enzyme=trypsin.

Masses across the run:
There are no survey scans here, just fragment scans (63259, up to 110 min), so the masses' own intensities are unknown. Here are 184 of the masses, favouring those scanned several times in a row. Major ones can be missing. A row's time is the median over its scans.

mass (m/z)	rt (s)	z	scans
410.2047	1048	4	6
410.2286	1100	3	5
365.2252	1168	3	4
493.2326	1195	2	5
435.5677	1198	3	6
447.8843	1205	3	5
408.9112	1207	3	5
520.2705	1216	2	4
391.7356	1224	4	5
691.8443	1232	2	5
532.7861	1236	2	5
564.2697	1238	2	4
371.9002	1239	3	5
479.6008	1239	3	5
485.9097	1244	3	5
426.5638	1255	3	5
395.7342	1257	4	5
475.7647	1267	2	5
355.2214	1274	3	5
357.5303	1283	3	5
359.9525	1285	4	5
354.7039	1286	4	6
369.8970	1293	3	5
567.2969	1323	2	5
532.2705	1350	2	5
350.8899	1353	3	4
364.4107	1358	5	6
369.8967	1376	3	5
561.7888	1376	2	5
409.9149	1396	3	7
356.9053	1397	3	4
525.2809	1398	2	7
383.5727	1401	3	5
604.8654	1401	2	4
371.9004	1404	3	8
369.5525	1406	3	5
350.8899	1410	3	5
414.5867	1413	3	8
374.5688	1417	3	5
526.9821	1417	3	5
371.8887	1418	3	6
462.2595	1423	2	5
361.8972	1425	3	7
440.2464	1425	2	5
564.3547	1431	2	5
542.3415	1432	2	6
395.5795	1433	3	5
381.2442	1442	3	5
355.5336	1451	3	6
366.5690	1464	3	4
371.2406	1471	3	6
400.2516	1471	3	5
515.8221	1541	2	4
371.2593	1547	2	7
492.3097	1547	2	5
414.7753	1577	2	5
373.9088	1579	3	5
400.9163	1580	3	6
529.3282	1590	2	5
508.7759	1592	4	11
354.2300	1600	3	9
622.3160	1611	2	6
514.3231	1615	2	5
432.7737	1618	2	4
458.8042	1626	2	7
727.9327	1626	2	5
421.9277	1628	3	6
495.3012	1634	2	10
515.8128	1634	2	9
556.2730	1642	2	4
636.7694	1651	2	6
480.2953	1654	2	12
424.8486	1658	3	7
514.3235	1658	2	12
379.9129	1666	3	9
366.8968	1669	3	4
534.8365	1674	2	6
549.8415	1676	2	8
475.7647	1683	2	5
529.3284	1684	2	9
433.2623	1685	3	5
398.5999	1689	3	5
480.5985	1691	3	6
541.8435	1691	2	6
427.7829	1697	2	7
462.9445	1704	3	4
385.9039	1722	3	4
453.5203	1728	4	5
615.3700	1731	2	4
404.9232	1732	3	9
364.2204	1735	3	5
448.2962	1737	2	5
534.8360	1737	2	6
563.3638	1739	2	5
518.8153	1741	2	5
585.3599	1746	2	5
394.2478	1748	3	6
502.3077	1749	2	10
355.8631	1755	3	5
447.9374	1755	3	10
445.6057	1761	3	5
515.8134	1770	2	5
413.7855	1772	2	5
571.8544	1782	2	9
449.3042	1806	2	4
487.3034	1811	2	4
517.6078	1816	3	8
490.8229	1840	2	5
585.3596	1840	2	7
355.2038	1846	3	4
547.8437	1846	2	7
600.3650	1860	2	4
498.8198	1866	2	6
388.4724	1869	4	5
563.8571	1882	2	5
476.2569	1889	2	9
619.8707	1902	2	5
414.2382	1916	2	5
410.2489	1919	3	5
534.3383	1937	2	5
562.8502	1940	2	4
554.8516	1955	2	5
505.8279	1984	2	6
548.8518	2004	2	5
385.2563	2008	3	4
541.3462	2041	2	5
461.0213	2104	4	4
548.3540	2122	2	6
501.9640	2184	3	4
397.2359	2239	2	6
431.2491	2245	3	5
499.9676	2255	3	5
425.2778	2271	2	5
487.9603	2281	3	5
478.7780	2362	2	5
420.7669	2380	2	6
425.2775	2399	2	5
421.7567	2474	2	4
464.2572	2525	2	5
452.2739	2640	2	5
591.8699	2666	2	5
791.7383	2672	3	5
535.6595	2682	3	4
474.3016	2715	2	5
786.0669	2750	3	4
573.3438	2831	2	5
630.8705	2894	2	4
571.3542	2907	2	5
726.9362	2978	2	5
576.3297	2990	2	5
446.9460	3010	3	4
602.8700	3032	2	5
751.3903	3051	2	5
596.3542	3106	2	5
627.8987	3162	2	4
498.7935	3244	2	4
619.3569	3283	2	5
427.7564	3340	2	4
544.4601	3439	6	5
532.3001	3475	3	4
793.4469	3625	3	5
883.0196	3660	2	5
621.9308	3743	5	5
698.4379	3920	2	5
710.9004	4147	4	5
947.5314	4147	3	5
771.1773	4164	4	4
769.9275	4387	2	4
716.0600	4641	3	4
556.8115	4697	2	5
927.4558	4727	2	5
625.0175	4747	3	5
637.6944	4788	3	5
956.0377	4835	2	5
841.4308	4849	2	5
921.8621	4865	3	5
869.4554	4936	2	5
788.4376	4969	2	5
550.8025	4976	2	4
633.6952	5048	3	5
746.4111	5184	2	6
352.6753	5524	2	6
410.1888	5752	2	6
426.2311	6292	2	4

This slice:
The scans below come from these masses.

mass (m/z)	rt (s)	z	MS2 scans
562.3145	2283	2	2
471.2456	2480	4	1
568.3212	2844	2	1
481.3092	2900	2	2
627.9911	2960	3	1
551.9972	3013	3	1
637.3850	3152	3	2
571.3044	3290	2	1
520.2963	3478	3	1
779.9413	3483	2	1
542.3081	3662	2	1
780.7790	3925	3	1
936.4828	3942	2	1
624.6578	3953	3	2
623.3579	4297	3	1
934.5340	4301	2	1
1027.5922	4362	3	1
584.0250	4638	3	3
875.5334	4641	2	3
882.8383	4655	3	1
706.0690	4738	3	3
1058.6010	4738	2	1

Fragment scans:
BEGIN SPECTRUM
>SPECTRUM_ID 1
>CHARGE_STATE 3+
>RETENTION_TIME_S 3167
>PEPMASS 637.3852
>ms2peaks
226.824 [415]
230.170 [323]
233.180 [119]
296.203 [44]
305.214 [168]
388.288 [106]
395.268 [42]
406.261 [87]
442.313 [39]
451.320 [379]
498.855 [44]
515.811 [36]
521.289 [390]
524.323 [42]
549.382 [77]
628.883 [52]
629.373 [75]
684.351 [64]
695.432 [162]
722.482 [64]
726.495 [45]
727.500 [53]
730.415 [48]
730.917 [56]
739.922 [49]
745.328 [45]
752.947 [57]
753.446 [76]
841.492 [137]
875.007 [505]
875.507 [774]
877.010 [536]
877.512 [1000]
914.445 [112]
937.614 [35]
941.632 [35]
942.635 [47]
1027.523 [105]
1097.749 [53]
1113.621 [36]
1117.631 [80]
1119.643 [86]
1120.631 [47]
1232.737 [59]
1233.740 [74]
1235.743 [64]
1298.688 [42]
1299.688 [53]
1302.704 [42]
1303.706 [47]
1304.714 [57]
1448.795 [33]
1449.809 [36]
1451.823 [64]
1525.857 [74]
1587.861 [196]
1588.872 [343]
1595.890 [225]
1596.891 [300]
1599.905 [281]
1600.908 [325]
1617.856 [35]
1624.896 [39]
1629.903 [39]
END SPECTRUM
Best match: (tmtpro)-TDYETLK(tmtpro)K(tmtpro) (0.99)
Labelled peaks:
b2	521.289
y1	451.320
tag ion	305.214
y6²⁺	695.432
b5	914.445
b6	1027.523
b1	406.261
y4²⁺	549.382
y7²⁺ M+1	753.446
b3	684.351
y7²⁺	752.947
b7²⁺ M+1	730.917
y4	1097.749
b7²⁺	730.415
y3²⁺	498.855
y2²⁺	442.313

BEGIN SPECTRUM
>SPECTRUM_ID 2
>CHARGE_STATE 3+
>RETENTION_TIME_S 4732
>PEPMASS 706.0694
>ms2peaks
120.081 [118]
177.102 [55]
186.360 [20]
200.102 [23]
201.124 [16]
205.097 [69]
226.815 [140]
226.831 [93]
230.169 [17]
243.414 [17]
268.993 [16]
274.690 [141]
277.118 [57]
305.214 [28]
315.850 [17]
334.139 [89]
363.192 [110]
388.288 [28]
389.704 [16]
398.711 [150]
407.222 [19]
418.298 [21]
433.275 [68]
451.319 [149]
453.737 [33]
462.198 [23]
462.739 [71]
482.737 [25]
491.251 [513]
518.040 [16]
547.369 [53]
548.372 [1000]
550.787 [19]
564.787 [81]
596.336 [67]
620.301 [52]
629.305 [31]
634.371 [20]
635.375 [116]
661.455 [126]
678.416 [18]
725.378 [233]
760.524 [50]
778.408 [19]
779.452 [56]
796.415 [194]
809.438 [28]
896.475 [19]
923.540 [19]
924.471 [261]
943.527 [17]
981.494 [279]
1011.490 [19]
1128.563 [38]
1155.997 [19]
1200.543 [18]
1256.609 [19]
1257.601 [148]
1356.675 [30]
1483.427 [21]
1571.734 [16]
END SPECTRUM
Best match: (tmtpro)-QYEAQGFEVVIPK(tmtpro) (0.99)
Labelled peaks:
y2	548.372
b6	981.494
b5	924.471
b3	725.378
b4	796.415
y1	451.319
b8	1257.601
y2²⁺	274.690
y3	661.455
Imm-F	120.081
int. GFE	334.139
int. GF	205.097
b1	433.275
b2	596.336
int. FE	277.118
int. GF-CO	177.102
y4	760.524
b7	1128.563
b9	1356.675
tag ion	305.214
int. QGFE	462.198
int. AQ	200.102
b4-H2O	778.408
a5	896.475

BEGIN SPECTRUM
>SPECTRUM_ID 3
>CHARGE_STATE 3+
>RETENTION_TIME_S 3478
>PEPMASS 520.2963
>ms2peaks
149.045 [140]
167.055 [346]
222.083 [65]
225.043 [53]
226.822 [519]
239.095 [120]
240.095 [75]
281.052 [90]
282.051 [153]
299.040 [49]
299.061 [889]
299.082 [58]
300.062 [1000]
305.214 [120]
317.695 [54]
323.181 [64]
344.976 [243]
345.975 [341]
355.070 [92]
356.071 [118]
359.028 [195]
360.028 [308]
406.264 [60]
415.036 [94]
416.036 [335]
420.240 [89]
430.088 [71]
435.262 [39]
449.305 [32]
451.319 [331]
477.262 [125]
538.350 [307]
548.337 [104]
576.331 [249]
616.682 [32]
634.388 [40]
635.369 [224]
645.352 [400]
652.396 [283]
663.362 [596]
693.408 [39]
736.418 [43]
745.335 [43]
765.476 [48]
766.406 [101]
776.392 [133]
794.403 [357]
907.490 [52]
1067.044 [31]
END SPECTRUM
Best match: (tmtpro)-DGVSMLNSK(tmtpro) (0.99)
Labelled peaks:
b4	663.362
b4-H2O	645.352
b5	794.403
y1	451.319
y2	538.350
y3	652.396
b3	576.331
y3-NH3	635.369
b5-H2O	776.392
b2	477.262
tag ion	305.214
a3	548.337
a5	766.406
b1	420.240
y3-H2O²⁺	317.695
b6	907.490
y4	765.476
y3-H2O	634.388

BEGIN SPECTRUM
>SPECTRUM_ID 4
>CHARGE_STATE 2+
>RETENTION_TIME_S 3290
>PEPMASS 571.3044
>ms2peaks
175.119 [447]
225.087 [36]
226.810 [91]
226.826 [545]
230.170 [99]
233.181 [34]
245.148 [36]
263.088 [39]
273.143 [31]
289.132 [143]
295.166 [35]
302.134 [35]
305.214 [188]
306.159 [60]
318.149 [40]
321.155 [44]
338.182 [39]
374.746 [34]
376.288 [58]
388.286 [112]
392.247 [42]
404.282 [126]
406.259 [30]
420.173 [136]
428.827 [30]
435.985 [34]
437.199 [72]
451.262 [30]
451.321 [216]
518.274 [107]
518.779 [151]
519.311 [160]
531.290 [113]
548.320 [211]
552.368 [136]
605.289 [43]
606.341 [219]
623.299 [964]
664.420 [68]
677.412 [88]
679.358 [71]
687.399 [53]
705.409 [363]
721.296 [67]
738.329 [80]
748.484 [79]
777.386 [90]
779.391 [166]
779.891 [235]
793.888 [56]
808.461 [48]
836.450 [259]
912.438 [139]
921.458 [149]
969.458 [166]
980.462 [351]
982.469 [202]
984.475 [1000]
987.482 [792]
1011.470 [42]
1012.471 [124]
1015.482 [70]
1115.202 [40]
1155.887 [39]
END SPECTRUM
Best match: (tmtpro)-VDSVMMR (0.99)
Labelled peaks:
y5	623.299
y1	175.119
b4	705.409
b5	836.450
b3	606.341
tag ion	305.214
b2	519.311
y2-NH3	289.132
y3-NH3	420.173
b1	404.282
a4	677.412
y6	738.329
y3	437.199
y6-NH3	721.296
y2	306.159
a1	376.288
b4-H2O	687.399
y5-H2O	605.289
int. SVM	318.149
int. DSV	302.134

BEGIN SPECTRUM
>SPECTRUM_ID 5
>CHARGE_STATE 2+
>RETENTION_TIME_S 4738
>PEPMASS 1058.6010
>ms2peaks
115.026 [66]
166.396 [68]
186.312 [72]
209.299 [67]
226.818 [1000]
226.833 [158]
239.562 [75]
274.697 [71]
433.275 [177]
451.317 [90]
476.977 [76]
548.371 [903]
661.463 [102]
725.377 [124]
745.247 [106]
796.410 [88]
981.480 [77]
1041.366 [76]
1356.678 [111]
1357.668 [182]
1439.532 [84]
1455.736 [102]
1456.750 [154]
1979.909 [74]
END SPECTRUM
The same neutral mass as scan 2, in a different charge state and at about the same time. Shared peaks include that scan's b1, b3, b4, b6, b9, y1, y2 and y3.
Best match: (tmtpro)-QYEAQGFEVVIPK(tmtpro) (0.99)
Labelled peaks:
y2	548.371
b1	433.275
b10 M+1	1456.750
b3	725.377
b9	1356.678
b10	1455.736
y3	661.463
y1	451.317
b4	796.410
b6	981.480

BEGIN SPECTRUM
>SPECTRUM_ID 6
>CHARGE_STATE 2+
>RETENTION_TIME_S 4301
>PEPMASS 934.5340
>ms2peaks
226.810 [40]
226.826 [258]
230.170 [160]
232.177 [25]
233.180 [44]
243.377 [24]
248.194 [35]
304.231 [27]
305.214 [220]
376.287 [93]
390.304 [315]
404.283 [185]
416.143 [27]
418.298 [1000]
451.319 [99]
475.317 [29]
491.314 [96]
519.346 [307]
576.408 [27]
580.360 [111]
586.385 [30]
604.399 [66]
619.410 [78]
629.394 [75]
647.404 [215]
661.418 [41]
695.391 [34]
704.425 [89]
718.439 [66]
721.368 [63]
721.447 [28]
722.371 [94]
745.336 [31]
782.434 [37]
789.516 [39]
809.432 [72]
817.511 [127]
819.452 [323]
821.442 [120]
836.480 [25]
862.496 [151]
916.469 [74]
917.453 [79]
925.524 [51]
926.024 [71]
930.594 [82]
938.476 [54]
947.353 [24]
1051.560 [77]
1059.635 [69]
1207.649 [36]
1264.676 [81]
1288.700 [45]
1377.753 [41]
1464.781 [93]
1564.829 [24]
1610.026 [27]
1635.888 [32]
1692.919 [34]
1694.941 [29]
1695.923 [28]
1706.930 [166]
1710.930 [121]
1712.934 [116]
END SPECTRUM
Best match: (tmtpro)-VSLGGVLENDEK(tmtpro) (0.99)
Labelled peaks:
tag ion	305.214
b1	404.283
b6	817.511
y2	580.360
y1	451.319
b2	491.314
a1	376.287
y11	1464.781
b7	930.594
y9	1264.676
y6	1051.560
y4	809.432
p-NH3²⁺	926.024
b8	1059.635
b3	604.399
b5	718.439
y5	938.476
p-H2O²⁺	925.524
b10	1288.700
y10	1377.753
b4	661.418
a6	789.516
y8	1207.649
y3	695.391
b3-H2O	586.385
a3	576.408

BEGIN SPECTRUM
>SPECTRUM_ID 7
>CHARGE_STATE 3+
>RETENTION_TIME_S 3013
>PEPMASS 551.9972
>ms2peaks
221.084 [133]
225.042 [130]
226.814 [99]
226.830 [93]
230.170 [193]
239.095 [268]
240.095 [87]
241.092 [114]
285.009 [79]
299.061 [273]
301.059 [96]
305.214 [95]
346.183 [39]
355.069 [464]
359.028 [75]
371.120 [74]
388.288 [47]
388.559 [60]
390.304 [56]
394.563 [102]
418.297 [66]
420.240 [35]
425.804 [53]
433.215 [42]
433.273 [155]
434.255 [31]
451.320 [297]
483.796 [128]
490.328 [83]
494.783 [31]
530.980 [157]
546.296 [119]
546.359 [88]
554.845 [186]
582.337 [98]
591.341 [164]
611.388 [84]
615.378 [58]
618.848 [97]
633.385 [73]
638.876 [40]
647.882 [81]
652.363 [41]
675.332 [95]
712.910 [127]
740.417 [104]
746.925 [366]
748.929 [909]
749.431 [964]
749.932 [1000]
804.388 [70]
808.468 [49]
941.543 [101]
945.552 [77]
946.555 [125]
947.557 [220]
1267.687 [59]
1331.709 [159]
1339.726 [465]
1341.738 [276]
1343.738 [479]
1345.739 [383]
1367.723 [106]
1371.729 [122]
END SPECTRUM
Best match: (tmtpro)-IK(tmtpro)EELSNGR (0.90)
Labelled peaks:
b4²⁺	554.845
y5	546.296
y8²⁺	618.848
tag ion	305.214
b5²⁺	611.388
b3²⁺	490.328
y7	804.388
b1	418.297
a1	390.304
b2²⁺	425.804
y4	433.215
y3	346.183

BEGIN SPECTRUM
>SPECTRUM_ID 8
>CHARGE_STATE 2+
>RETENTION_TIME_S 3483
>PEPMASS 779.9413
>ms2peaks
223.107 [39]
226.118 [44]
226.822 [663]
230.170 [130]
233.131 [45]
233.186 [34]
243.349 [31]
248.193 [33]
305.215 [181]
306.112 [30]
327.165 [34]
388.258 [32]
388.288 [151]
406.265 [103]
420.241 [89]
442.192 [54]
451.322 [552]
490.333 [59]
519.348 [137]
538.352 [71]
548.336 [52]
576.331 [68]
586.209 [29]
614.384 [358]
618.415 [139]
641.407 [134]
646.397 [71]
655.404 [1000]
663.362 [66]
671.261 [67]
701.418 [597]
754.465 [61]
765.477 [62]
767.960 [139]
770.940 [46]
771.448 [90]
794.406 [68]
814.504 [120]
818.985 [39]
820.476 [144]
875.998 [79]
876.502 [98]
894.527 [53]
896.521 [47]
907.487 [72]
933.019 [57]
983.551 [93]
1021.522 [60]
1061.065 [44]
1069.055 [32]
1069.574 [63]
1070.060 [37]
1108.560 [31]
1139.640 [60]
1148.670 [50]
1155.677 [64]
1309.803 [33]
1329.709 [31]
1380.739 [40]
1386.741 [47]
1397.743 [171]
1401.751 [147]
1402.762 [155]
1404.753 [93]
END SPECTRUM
The same neutral mass as scan 3, in a different charge state and at about the same time. Recurring here: that scan's b1, b3, b4, b5, b6, y1, y2 and y4.
Best match: (tmtpro)-DGVSMLNSK(tmtpro) (0.99)
Labelled peaks:
y1	451.322
tag ion	305.215
y6	983.551
b1	420.241
b6	907.487
y2	538.352
b5	794.406
b3	576.331
b4	663.362
y4	765.477
y8	1139.640
b7	1021.522
a3	548.336
y5	896.521
p-H2O²⁺	770.940
b8	1108.560

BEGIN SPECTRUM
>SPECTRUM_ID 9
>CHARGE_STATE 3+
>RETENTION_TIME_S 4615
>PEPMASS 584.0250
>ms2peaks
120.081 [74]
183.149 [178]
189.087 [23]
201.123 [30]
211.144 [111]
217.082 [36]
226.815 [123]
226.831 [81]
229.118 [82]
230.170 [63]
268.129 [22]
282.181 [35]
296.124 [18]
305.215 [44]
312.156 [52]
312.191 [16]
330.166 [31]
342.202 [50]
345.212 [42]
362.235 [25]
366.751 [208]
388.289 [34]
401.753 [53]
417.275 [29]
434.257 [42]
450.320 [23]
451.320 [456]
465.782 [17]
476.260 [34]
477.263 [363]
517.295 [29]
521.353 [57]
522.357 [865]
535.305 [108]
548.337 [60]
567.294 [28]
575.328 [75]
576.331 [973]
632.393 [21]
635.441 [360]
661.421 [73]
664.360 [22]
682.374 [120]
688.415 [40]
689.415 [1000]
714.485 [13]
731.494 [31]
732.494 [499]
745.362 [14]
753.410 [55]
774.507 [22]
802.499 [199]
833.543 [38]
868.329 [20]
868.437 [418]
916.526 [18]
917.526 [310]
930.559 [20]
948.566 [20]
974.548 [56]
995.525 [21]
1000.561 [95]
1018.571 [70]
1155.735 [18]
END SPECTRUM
Best match: (tmtpro)-GDVILDTPLAK(tmtpro) (0.99)
Labelled peaks:
b4	689.415
b3	576.331
y2	522.357
y4	732.494
y1	451.320
b2	477.263
y3	635.441
b6	917.526
y4²⁺	366.751
b5	802.499
int. PL-CO	183.149
int. PL	211.144
b7-H2O	1000.561
int. LD	229.118
a4	661.421
b7	1018.571
a3	548.337
int. LDT-H2O	312.156
int. ILD	342.202
tag ion	305.215
y5	833.543
int. DT	217.082
int. PLA	282.181
int. LDT	330.166
int. LD-CO	201.123
y5²⁺	417.275
b1	362.235
int. DT-CO	189.087
a5	774.507
y6	948.566
y6-H2O	930.559
y6-H2O²⁺	465.782
int. TPL	312.191
y4-H2O	714.485

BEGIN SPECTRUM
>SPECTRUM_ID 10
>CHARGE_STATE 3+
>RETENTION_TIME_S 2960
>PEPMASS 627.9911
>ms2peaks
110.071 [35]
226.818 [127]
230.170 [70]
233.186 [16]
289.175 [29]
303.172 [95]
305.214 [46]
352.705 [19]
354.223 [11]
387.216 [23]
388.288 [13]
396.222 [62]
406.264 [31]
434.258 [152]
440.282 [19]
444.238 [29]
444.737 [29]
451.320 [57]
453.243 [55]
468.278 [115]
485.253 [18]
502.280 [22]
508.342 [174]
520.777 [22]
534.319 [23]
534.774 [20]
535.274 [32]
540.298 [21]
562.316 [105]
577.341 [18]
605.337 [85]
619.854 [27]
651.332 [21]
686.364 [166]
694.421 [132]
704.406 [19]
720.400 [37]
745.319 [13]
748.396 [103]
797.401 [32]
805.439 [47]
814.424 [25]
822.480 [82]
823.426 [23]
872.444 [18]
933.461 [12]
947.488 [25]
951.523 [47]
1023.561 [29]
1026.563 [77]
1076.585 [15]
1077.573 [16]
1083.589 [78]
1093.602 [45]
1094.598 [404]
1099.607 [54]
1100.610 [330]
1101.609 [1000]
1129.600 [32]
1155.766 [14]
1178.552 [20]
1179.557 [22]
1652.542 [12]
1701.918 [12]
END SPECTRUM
Best match: (tmtpro)-YHVSNYQPSPMVR (0.99)
Labelled peaks:
y6	686.364
b1	468.278
b2²⁺	303.172
b2	605.337
b4²⁺	396.222
b5²⁺	453.243
tag ion	305.214
Imm-H	110.071
y7-NH3	797.401
b5-H2O²⁺ M+1	444.737
b5-H2O²⁺	444.238
y7	814.424
b4-H2O²⁺	387.216
y4	502.280
y10 M+1	1179.557
b6²⁺	534.774
y10	1178.552
a1	440.282
b3²⁺	352.705
b3	704.406
y4-NH3	485.253
a2	577.341

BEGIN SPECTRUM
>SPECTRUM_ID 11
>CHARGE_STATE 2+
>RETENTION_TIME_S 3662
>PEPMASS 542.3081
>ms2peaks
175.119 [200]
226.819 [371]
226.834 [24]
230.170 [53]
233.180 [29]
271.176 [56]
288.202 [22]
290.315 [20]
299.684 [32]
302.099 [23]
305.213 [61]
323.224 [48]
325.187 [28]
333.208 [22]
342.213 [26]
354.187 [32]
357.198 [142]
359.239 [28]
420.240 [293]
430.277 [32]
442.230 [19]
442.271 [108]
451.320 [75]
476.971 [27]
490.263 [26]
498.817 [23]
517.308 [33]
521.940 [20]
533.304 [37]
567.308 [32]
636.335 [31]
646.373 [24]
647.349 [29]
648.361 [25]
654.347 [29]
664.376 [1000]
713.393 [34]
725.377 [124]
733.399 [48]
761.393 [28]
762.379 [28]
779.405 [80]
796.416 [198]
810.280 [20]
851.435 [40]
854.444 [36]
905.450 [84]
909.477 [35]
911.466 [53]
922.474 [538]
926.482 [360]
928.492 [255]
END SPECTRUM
Best match: (tmtpro)-N(deam)FSAALR (0.99)
Labelled peaks:
y6	664.376
b1	420.240
y1	175.119
b5	796.416
b4	725.377
tag ion	305.213
y2-NH3	271.176
p-H2O²⁺	533.304
y5	517.308
y4	430.277
b2	567.308
b3-H2O	636.335
y6-NH3	647.349
b3	654.347
y3	359.239
y3-NH3	342.213
y2	288.202

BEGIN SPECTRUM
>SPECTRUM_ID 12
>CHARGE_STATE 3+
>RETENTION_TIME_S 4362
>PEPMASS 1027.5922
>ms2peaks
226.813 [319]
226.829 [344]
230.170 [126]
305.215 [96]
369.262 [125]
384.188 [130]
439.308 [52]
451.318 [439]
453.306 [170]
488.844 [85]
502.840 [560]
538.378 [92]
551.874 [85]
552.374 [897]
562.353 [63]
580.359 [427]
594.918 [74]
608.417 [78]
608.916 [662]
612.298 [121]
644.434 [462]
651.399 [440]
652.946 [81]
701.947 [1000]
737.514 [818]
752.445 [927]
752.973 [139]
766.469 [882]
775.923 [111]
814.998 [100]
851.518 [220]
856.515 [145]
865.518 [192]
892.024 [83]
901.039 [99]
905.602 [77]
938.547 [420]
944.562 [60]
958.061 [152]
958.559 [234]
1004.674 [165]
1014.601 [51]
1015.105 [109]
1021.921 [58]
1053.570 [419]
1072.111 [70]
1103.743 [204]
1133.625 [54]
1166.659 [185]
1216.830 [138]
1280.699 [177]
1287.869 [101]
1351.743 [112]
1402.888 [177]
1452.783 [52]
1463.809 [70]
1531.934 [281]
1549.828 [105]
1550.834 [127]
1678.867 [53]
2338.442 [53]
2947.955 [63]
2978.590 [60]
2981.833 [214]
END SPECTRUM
Best match: (tmtpro)-K(tmtpro)PAVVLADEPTANLDSVTAEK(tmtpro) (0.99)
Labelled peaks:
b8²⁺	701.947
y4	752.445
b5²⁺	552.374
b9²⁺	766.469
b1	737.514
b6²⁺	608.916
b4²⁺	502.840
b7²⁺	644.434
y3	651.399
y1	451.318
y2	580.359
y6	938.547
y7	1053.570
b9	1531.934
b13²⁺ M+1	958.559
y5	851.518
b5	1103.743
b11²⁺	865.518
y8	1166.659
y9	1280.699
b8	1402.888
b3²⁺	453.306
b4	1004.674
b13²⁺	958.061
b11-H2O²⁺	856.515
b6	1216.830
int. PTAN	384.188
y12 M+1	1550.834
b1²⁺	369.262
int. PTANLD	612.298
y10	1351.743
b14²⁺ M+1	1015.105
y12	1549.828
b7	1287.869
b10²⁺	814.998
b12²⁺	901.039
tag ion	305.215
b12-H2O²⁺	892.024
b3	905.602
b15²⁺	1072.111
y2-H2O	562.353
p-NH3³⁺	1021.921
y13	1678.867
y11	1452.783
b14²⁺	1014.601

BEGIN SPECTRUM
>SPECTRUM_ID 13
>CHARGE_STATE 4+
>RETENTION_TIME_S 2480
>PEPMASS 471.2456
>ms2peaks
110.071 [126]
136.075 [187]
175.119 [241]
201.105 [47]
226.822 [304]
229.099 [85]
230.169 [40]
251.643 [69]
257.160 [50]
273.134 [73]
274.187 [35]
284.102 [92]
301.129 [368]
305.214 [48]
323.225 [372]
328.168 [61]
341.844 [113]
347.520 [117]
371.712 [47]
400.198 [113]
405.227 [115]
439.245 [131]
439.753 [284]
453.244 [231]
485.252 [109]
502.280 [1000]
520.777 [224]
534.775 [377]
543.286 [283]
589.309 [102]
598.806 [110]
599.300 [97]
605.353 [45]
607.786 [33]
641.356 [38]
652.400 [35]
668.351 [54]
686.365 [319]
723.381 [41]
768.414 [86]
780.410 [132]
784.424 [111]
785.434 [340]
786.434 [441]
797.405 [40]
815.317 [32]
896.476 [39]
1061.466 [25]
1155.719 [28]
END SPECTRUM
Same neutral mass as scan 10, at another charge, but 8 min earlier. The peaks in common include that scan's b5²⁺, b6²⁺, y4 and y6.
Best match: (tmtpro)-YHVSNYQPSPMVR (0.99)
Labelled peaks:
y4	502.280
b6²⁺	534.775
y6	686.365
y1	175.119
b5²⁺	453.244
Imm-Y	136.075
Imm-H	110.071
y3	405.227
b7²⁺	598.806
y4-NH3	485.252
y5	589.309
int. PM	229.099
y4²⁺	251.643
int. PMV	328.168
y6-H2O	668.351
y2-NH3	257.160
tag ion	305.214
int. PM-CO	201.105
y2	274.187

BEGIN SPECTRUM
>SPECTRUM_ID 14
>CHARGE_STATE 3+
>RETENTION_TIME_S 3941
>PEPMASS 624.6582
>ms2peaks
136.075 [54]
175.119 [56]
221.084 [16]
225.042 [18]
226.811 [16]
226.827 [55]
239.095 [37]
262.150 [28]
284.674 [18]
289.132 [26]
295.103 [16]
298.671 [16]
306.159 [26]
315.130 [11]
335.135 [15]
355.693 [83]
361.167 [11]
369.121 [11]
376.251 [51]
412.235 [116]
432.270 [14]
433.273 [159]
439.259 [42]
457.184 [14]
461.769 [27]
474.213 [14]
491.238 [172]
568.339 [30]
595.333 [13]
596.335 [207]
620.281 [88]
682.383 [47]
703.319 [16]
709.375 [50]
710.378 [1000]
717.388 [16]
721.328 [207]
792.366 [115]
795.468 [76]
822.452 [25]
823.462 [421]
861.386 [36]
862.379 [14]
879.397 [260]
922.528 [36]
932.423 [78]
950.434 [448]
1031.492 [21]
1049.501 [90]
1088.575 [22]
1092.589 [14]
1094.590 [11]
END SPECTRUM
Best match: (tmtpro)-AGYNLVASATEGQMR (0.99)
Labelled peaks:
b4	710.378
y9	950.434
b5	823.462
y8	879.397
y6	721.328
b3	596.335
y4	491.238
b2	433.273
y7	792.366
y10	1049.501
y5	620.281
y9-H2O	932.423
a5	795.468
y1	175.119
Imm-Y	136.075
b1	376.251
a4	682.383
y8-H2O	861.386
b6	922.528
a3	568.339
y2	306.159
y2-NH3	289.132
y10-H2O	1031.492
y6-H2O	703.319
int. GYN	335.135
y4-NH3	474.213
y8-NH3	862.379
int. EGQ	315.130
y6²⁺	361.167

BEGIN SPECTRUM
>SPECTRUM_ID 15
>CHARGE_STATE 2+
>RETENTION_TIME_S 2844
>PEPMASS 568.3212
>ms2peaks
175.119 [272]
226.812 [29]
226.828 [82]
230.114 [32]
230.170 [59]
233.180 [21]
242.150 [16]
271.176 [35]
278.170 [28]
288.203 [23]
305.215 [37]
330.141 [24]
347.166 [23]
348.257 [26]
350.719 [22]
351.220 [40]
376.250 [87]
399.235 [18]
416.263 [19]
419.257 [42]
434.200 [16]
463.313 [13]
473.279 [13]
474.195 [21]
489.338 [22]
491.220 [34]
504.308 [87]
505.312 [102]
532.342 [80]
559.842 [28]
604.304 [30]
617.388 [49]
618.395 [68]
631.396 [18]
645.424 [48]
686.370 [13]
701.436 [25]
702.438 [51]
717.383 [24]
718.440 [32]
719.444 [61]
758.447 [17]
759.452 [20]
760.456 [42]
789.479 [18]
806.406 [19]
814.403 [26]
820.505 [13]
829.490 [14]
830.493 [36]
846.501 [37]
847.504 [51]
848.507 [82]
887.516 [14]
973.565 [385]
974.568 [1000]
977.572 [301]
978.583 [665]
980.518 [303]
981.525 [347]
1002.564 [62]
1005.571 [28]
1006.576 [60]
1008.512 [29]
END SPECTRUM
Best match: (tmtpro)-NLLGSGDR (0.90)
Labelled peaks:
y1	175.119
b2	532.342
b4	702.438
b3	645.424
b1	419.257
b6	846.501
tag ion	305.215
y5	491.220
y6	604.304
y3-NH3	330.141
y7	717.383
y3	347.166
y5-NH3	474.195
b5	789.479
y4	434.200

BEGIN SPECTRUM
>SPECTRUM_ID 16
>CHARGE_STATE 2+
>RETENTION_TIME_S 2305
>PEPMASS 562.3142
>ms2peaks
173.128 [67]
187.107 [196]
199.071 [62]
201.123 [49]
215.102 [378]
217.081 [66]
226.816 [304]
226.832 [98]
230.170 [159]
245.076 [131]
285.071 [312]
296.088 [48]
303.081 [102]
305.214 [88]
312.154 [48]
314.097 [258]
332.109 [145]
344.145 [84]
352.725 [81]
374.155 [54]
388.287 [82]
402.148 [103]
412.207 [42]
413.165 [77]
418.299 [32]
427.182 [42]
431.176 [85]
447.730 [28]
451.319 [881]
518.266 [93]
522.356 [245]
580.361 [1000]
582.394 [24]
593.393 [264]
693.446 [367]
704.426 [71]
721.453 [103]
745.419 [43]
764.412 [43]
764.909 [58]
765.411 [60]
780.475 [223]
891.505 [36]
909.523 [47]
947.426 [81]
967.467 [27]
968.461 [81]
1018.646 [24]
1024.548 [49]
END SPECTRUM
Best match: VDESLEK(tmtpro) (0.99)
Labelled peaks:
y2	580.361
y1	451.319
b2	215.102
y3	693.446
int. DES-H2O	314.097
y4	780.475
a2	187.107
int. DES	332.109
int. DE	245.076
tag ion	305.214
b4	431.176
b3	344.145
b4-H2O	413.165
int. SL-CO	173.128
int. ES	217.081
int. ES-H2O	199.071
int. SL	201.123
y6	1024.548
y5	909.523
y5-H2O	891.505

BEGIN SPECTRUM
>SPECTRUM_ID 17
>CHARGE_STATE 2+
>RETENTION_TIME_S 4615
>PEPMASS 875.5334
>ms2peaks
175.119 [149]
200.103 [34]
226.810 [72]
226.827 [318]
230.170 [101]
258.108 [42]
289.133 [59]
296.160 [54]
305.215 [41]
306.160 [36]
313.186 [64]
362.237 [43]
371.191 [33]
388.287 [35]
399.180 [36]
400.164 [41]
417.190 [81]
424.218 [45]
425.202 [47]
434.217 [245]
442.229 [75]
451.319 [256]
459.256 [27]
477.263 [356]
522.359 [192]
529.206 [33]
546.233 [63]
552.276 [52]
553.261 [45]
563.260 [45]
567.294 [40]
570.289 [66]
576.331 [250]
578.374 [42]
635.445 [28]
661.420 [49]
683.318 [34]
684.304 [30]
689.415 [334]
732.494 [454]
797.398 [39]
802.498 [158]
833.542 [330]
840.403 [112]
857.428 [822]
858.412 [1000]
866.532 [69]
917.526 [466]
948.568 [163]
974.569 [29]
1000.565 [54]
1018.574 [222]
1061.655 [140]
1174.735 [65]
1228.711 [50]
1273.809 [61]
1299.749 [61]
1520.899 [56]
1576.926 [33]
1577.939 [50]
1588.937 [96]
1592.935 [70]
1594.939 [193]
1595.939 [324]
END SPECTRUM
The same neutral mass as scan 9, in a different charge state and at about the same time. Recurring here: that scan's b6, b7, y1, y2, y3, y4, y5 and y6.
Best match: (tmtpro)-GDVILDTPLAK(tmtpro) (0.99)
Labelled peaks:
b6	917.526
y4	732.494
b2	477.263
b4	689.415
y5	833.542
y1	451.319
b3	576.331
b7	1018.574
y2	522.359
y6	948.568
b5	802.498
y7	1061.655
p-H2O²⁺	866.532
y8	1174.735
y9	1273.809
b10	1299.749
b7-H2O	1000.565
b9	1228.711
a4	661.420
b1	362.237
tag ion	305.215
y3	635.445
b2-H2O	459.256

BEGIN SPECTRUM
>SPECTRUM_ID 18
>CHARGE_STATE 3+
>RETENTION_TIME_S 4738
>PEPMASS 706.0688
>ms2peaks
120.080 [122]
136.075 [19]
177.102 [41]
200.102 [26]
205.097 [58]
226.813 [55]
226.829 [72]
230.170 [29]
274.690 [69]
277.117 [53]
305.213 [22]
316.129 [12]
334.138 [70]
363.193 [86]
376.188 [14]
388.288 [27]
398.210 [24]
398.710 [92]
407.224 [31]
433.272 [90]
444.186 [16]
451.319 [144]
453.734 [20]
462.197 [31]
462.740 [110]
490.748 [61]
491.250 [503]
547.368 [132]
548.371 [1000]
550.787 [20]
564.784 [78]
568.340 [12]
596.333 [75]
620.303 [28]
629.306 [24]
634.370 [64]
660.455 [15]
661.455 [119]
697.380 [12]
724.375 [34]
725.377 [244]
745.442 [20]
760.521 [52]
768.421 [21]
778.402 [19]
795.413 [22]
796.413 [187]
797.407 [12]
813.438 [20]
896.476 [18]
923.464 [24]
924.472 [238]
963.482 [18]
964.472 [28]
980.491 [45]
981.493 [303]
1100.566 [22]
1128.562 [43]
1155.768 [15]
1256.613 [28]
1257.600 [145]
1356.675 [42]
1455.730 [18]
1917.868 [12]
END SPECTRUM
Same precursor as scan 2 and at about the same time. Shared peaks include scan 2's b7, b8, b9, y1, y2, y2²⁺, y3 and y4.
Best match: (tmtpro)-QYEAQGFEVVIPK(tmtpro) (0.99)
Labelled peaks:
y2	548.371
b6	981.493
b3	725.377
b5	924.472
b4	796.413
b8	1257.600
y1	451.319
Imm-F	120.080
y3	661.455
b1	433.272
b2	596.333
int. GFE	334.138
y2²⁺	274.690
int. GF	205.097
int. FE	277.117
y4	760.521
b7	1128.562
b9	1356.675
int. GF-CO	177.102
int. QGFE	462.197
b6-NH3	964.472
int. AQ	200.102
tag ion	305.213
a7	1100.566
a4	768.421
Imm-Y	136.075
b4-H2O	778.402
b6-H2O	963.482
a5	896.476
b10	1455.730
int. FEV	376.188
a3	697.380
int. GFE-H2O	316.129
a2	568.340

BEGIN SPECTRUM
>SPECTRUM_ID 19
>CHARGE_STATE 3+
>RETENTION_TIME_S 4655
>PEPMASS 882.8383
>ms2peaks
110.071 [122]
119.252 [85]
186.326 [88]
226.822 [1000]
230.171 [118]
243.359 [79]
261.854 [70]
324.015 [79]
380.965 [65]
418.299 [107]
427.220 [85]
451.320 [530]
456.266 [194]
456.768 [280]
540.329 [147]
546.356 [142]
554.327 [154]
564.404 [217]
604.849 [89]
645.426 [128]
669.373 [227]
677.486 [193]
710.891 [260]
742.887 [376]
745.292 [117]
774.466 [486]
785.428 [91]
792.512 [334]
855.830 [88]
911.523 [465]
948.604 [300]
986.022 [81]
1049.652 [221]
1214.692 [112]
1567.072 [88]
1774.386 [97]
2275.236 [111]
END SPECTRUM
Best match: (tmtpro)-IQVEHPVTEM(ox)ITGVDLIK(tmtpro) (0.99)
Labelled peaks:
y1	451.320
b4	774.466
b5	911.523
b10²⁺	742.887
y4	792.512
y6	948.604
b9²⁺	669.373
y7	1049.652
y2	564.404
b5²⁺	456.266
y3	677.486
b7²⁺	554.327
b2	546.356
b3	645.426
Imm-H	110.071
b1	418.299
b8²⁺	604.849
int. PVTE	427.220

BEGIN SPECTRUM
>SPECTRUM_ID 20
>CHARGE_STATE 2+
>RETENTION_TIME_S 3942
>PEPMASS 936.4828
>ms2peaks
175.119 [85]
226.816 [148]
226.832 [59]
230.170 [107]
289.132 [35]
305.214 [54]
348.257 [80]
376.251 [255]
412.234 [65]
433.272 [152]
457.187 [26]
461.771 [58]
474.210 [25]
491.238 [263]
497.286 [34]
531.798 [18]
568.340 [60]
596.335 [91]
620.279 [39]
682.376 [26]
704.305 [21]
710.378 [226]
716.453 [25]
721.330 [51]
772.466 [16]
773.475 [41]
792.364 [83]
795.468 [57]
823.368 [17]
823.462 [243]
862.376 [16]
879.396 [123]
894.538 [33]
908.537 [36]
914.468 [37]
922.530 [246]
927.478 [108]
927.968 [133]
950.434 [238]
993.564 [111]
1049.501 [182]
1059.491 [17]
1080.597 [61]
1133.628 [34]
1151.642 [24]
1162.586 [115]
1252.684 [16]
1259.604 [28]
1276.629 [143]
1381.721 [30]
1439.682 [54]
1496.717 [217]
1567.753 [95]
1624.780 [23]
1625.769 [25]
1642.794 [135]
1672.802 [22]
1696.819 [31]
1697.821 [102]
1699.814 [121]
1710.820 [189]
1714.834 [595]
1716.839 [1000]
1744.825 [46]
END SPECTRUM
Same neutral mass as scan 14, at another charge and at about the same time. Shared peaks include that scan's y1, y4, y5, y6, y7, y8, y9 and y10.
Best match: (tmtpro)-AGYNLVASATEGQMR (0.99)
Labelled peaks:
y4	491.238
b1	376.251
b6	922.530
b5	823.462
y9	950.434
b4	710.378
y14	1496.717
y10	1049.501
b2	433.272
y12	1276.629
p-NH3²⁺	927.968
y8	879.396
y11	1162.586
b7	993.564
p-H2O²⁺	927.478
b3	596.335
y1	175.119
y7	792.364
a1	348.257
b8	1080.597
a3	568.340
a5	795.468
tag ion	305.214
y13	1439.682
y6	721.330
y5	620.279
y2-NH3	289.132
b9-H2O	1133.628
a6	894.538
b11	1381.721
y12-NH3	1259.604
y4-NH3	474.210
b9	1151.642
y6-NH3	704.305
b10	1252.684
y8-NH3	862.376

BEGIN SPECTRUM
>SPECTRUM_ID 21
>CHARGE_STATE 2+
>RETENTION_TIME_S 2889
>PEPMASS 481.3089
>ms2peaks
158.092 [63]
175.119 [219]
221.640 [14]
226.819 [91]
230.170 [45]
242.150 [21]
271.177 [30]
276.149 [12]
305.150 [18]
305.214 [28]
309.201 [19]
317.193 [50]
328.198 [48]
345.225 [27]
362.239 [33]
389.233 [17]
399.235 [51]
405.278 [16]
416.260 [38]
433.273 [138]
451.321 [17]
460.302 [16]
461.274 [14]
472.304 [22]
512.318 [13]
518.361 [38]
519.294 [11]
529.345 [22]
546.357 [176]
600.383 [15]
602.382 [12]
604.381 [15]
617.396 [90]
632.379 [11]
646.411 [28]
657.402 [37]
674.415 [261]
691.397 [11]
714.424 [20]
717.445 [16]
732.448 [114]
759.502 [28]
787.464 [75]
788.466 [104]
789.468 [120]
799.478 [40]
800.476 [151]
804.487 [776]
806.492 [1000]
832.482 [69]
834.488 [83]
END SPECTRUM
Best match: (tmtpro)-GAIAGLR (0.99)
Labelled peaks:
b5	674.415
y1	175.119
b3	546.357
b2	433.273
b4	617.396
y1-NH3	158.092
y4-NH3	399.235
y3-NH3	328.198
a3	518.361
y4	416.260
b1	362.239
y2-NH3	271.177
tag ion	305.214
y3	345.225
p-H2O²⁺	472.304
y5	529.345
int. IAG	242.150
a2	405.278
y6	600.383
y5-NH3	512.318

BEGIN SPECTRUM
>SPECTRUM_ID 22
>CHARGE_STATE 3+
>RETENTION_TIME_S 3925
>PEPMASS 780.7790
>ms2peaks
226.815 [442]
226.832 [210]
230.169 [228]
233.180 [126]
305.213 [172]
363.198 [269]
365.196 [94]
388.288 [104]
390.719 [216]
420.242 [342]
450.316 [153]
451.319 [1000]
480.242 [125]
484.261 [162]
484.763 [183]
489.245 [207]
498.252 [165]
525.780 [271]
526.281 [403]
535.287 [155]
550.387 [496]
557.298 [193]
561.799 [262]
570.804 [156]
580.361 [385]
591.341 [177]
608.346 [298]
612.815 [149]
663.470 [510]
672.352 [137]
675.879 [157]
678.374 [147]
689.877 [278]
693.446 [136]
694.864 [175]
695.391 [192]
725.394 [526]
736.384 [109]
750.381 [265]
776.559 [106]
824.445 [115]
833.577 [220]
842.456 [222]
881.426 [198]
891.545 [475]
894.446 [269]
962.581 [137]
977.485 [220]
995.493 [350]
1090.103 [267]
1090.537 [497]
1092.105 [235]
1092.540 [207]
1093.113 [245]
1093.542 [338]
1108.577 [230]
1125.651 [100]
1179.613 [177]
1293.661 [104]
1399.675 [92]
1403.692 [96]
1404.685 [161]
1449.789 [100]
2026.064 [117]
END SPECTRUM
Best match: (tmtpro)-DFK(tmtpro)SEYAPTLEK(tmtpro) (0.99)
Labelled peaks:
y1	451.319
b7²⁺	725.394
y5	891.545
y2	580.361
b1	420.242
b5²⁺	608.346
b6²⁺	689.877
tag ion	305.213
y6	962.581
y3	693.446
b9²⁺	824.445
y7	1125.651
b7	1449.789
Likely interfering peptide: (tmtpro)-SAQSSETIANNTGILVK(tmtpro) (3+), giving y2 550.387, b3 591.341, y3 663.470, b4 678.374, y4 776.559, y5 833.577, b6 894.446, b7 995.493, b8 1108.577, b9 1179.613, b10 1293.661

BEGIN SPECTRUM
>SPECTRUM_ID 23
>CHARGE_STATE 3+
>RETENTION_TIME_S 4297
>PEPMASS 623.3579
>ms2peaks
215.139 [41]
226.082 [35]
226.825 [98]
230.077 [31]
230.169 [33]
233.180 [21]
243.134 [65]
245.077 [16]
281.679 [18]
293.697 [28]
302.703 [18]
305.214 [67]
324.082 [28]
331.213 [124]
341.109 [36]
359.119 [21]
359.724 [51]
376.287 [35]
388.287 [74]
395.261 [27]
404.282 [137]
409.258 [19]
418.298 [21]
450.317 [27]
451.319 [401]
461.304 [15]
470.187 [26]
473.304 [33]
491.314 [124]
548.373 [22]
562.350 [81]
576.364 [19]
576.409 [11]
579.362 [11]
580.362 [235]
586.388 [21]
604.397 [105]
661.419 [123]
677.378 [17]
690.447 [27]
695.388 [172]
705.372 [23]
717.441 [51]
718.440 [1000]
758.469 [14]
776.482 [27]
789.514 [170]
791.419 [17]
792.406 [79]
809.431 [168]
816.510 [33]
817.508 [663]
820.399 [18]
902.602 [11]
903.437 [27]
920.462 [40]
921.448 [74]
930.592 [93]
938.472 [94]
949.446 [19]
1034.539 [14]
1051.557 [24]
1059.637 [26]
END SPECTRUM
The same neutral mass as scan 6, in a different charge state and at about the same time. Shared peaks include scan 6's b7, b8, y1, y2, y3, y4, y5 and y6.
Best match: (tmtpro)-VSLGGVLENDEK(tmtpro) (0.99)
Labelled peaks:
b5	718.440
b6	817.508
y1	451.319
y2	580.362
y3	695.388
a6	789.514
y4	809.431
b1	404.282
b2	491.314
b4	661.419
b3	604.397
y5	938.472
b7	930.592
y2-H2O	562.350
y4-NH3	792.406
y5-NH3	921.448
tag ion	305.214
int. LE	243.134
int. LE-CO	215.139
y5-H2O	920.462
int. END-H2O	341.109
a1	376.287
b2-H2O	473.304
int. ND	230.077
a5	690.447
b8	1059.637
y6	1051.557
b3-H2O	586.388
int. END	359.119
y2-H2O²⁺	281.679
y3-H2O	677.378
y4-H2O	791.419
int. DE	245.077
y6-NH3	1034.539
a7	902.602

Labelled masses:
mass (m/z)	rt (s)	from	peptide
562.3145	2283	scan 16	VDESLEK(tmtpro)
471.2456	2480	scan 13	(tmtpro)-YHVSNYQPSPMVR
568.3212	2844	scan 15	(tmtpro)-NLLGSGDR
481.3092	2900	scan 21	(tmtpro)-GAIAGLR
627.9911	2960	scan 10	(tmtpro)-YHVSNYQPSPMVR
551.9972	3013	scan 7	(tmtpro)-IK(tmtpro)EELSNGR
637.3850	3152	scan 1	(tmtpro)-TDYETLK(tmtpro)K(tmtpro)
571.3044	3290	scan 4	(tmtpro)-VDSVMMR
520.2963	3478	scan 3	(tmtpro)-DGVSMLNSK(tmtpro)
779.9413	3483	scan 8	(tmtpro)-DGVSMLNSK(tmtpro)
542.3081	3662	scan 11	(tmtpro)-N(deam)FSAALR
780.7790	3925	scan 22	(tmtpro)-DFK(tmtpro)SEYAPTLEK(tmtpro)
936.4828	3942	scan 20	(tmtpro)-AGYNLVASATEGQMR
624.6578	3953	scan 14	(tmtpro)-AGYNLVASATEGQMR
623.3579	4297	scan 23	(tmtpro)-VSLGGVLENDEK(tmtpro)
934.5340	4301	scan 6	(tmtpro)-VSLGGVLENDEK(tmtpro)
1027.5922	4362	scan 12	(tmtpro)-K(tmtpro)PAVVLADEPTANLDSVTAEK(tmtpro)
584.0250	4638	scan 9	(tmtpro)-GDVILDTPLAK(tmtpro)
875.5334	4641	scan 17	(tmtpro)-GDVILDTPLAK(tmtpro)
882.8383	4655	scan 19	(tmtpro)-IQVEHPVTEM(ox)ITGVDLIK(tmtpro)
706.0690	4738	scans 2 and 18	(tmtpro)-QYEAQGFEVVIPK(tmtpro)
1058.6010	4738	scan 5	(tmtpro)-QYEAQGFEVVIPK(tmtpro)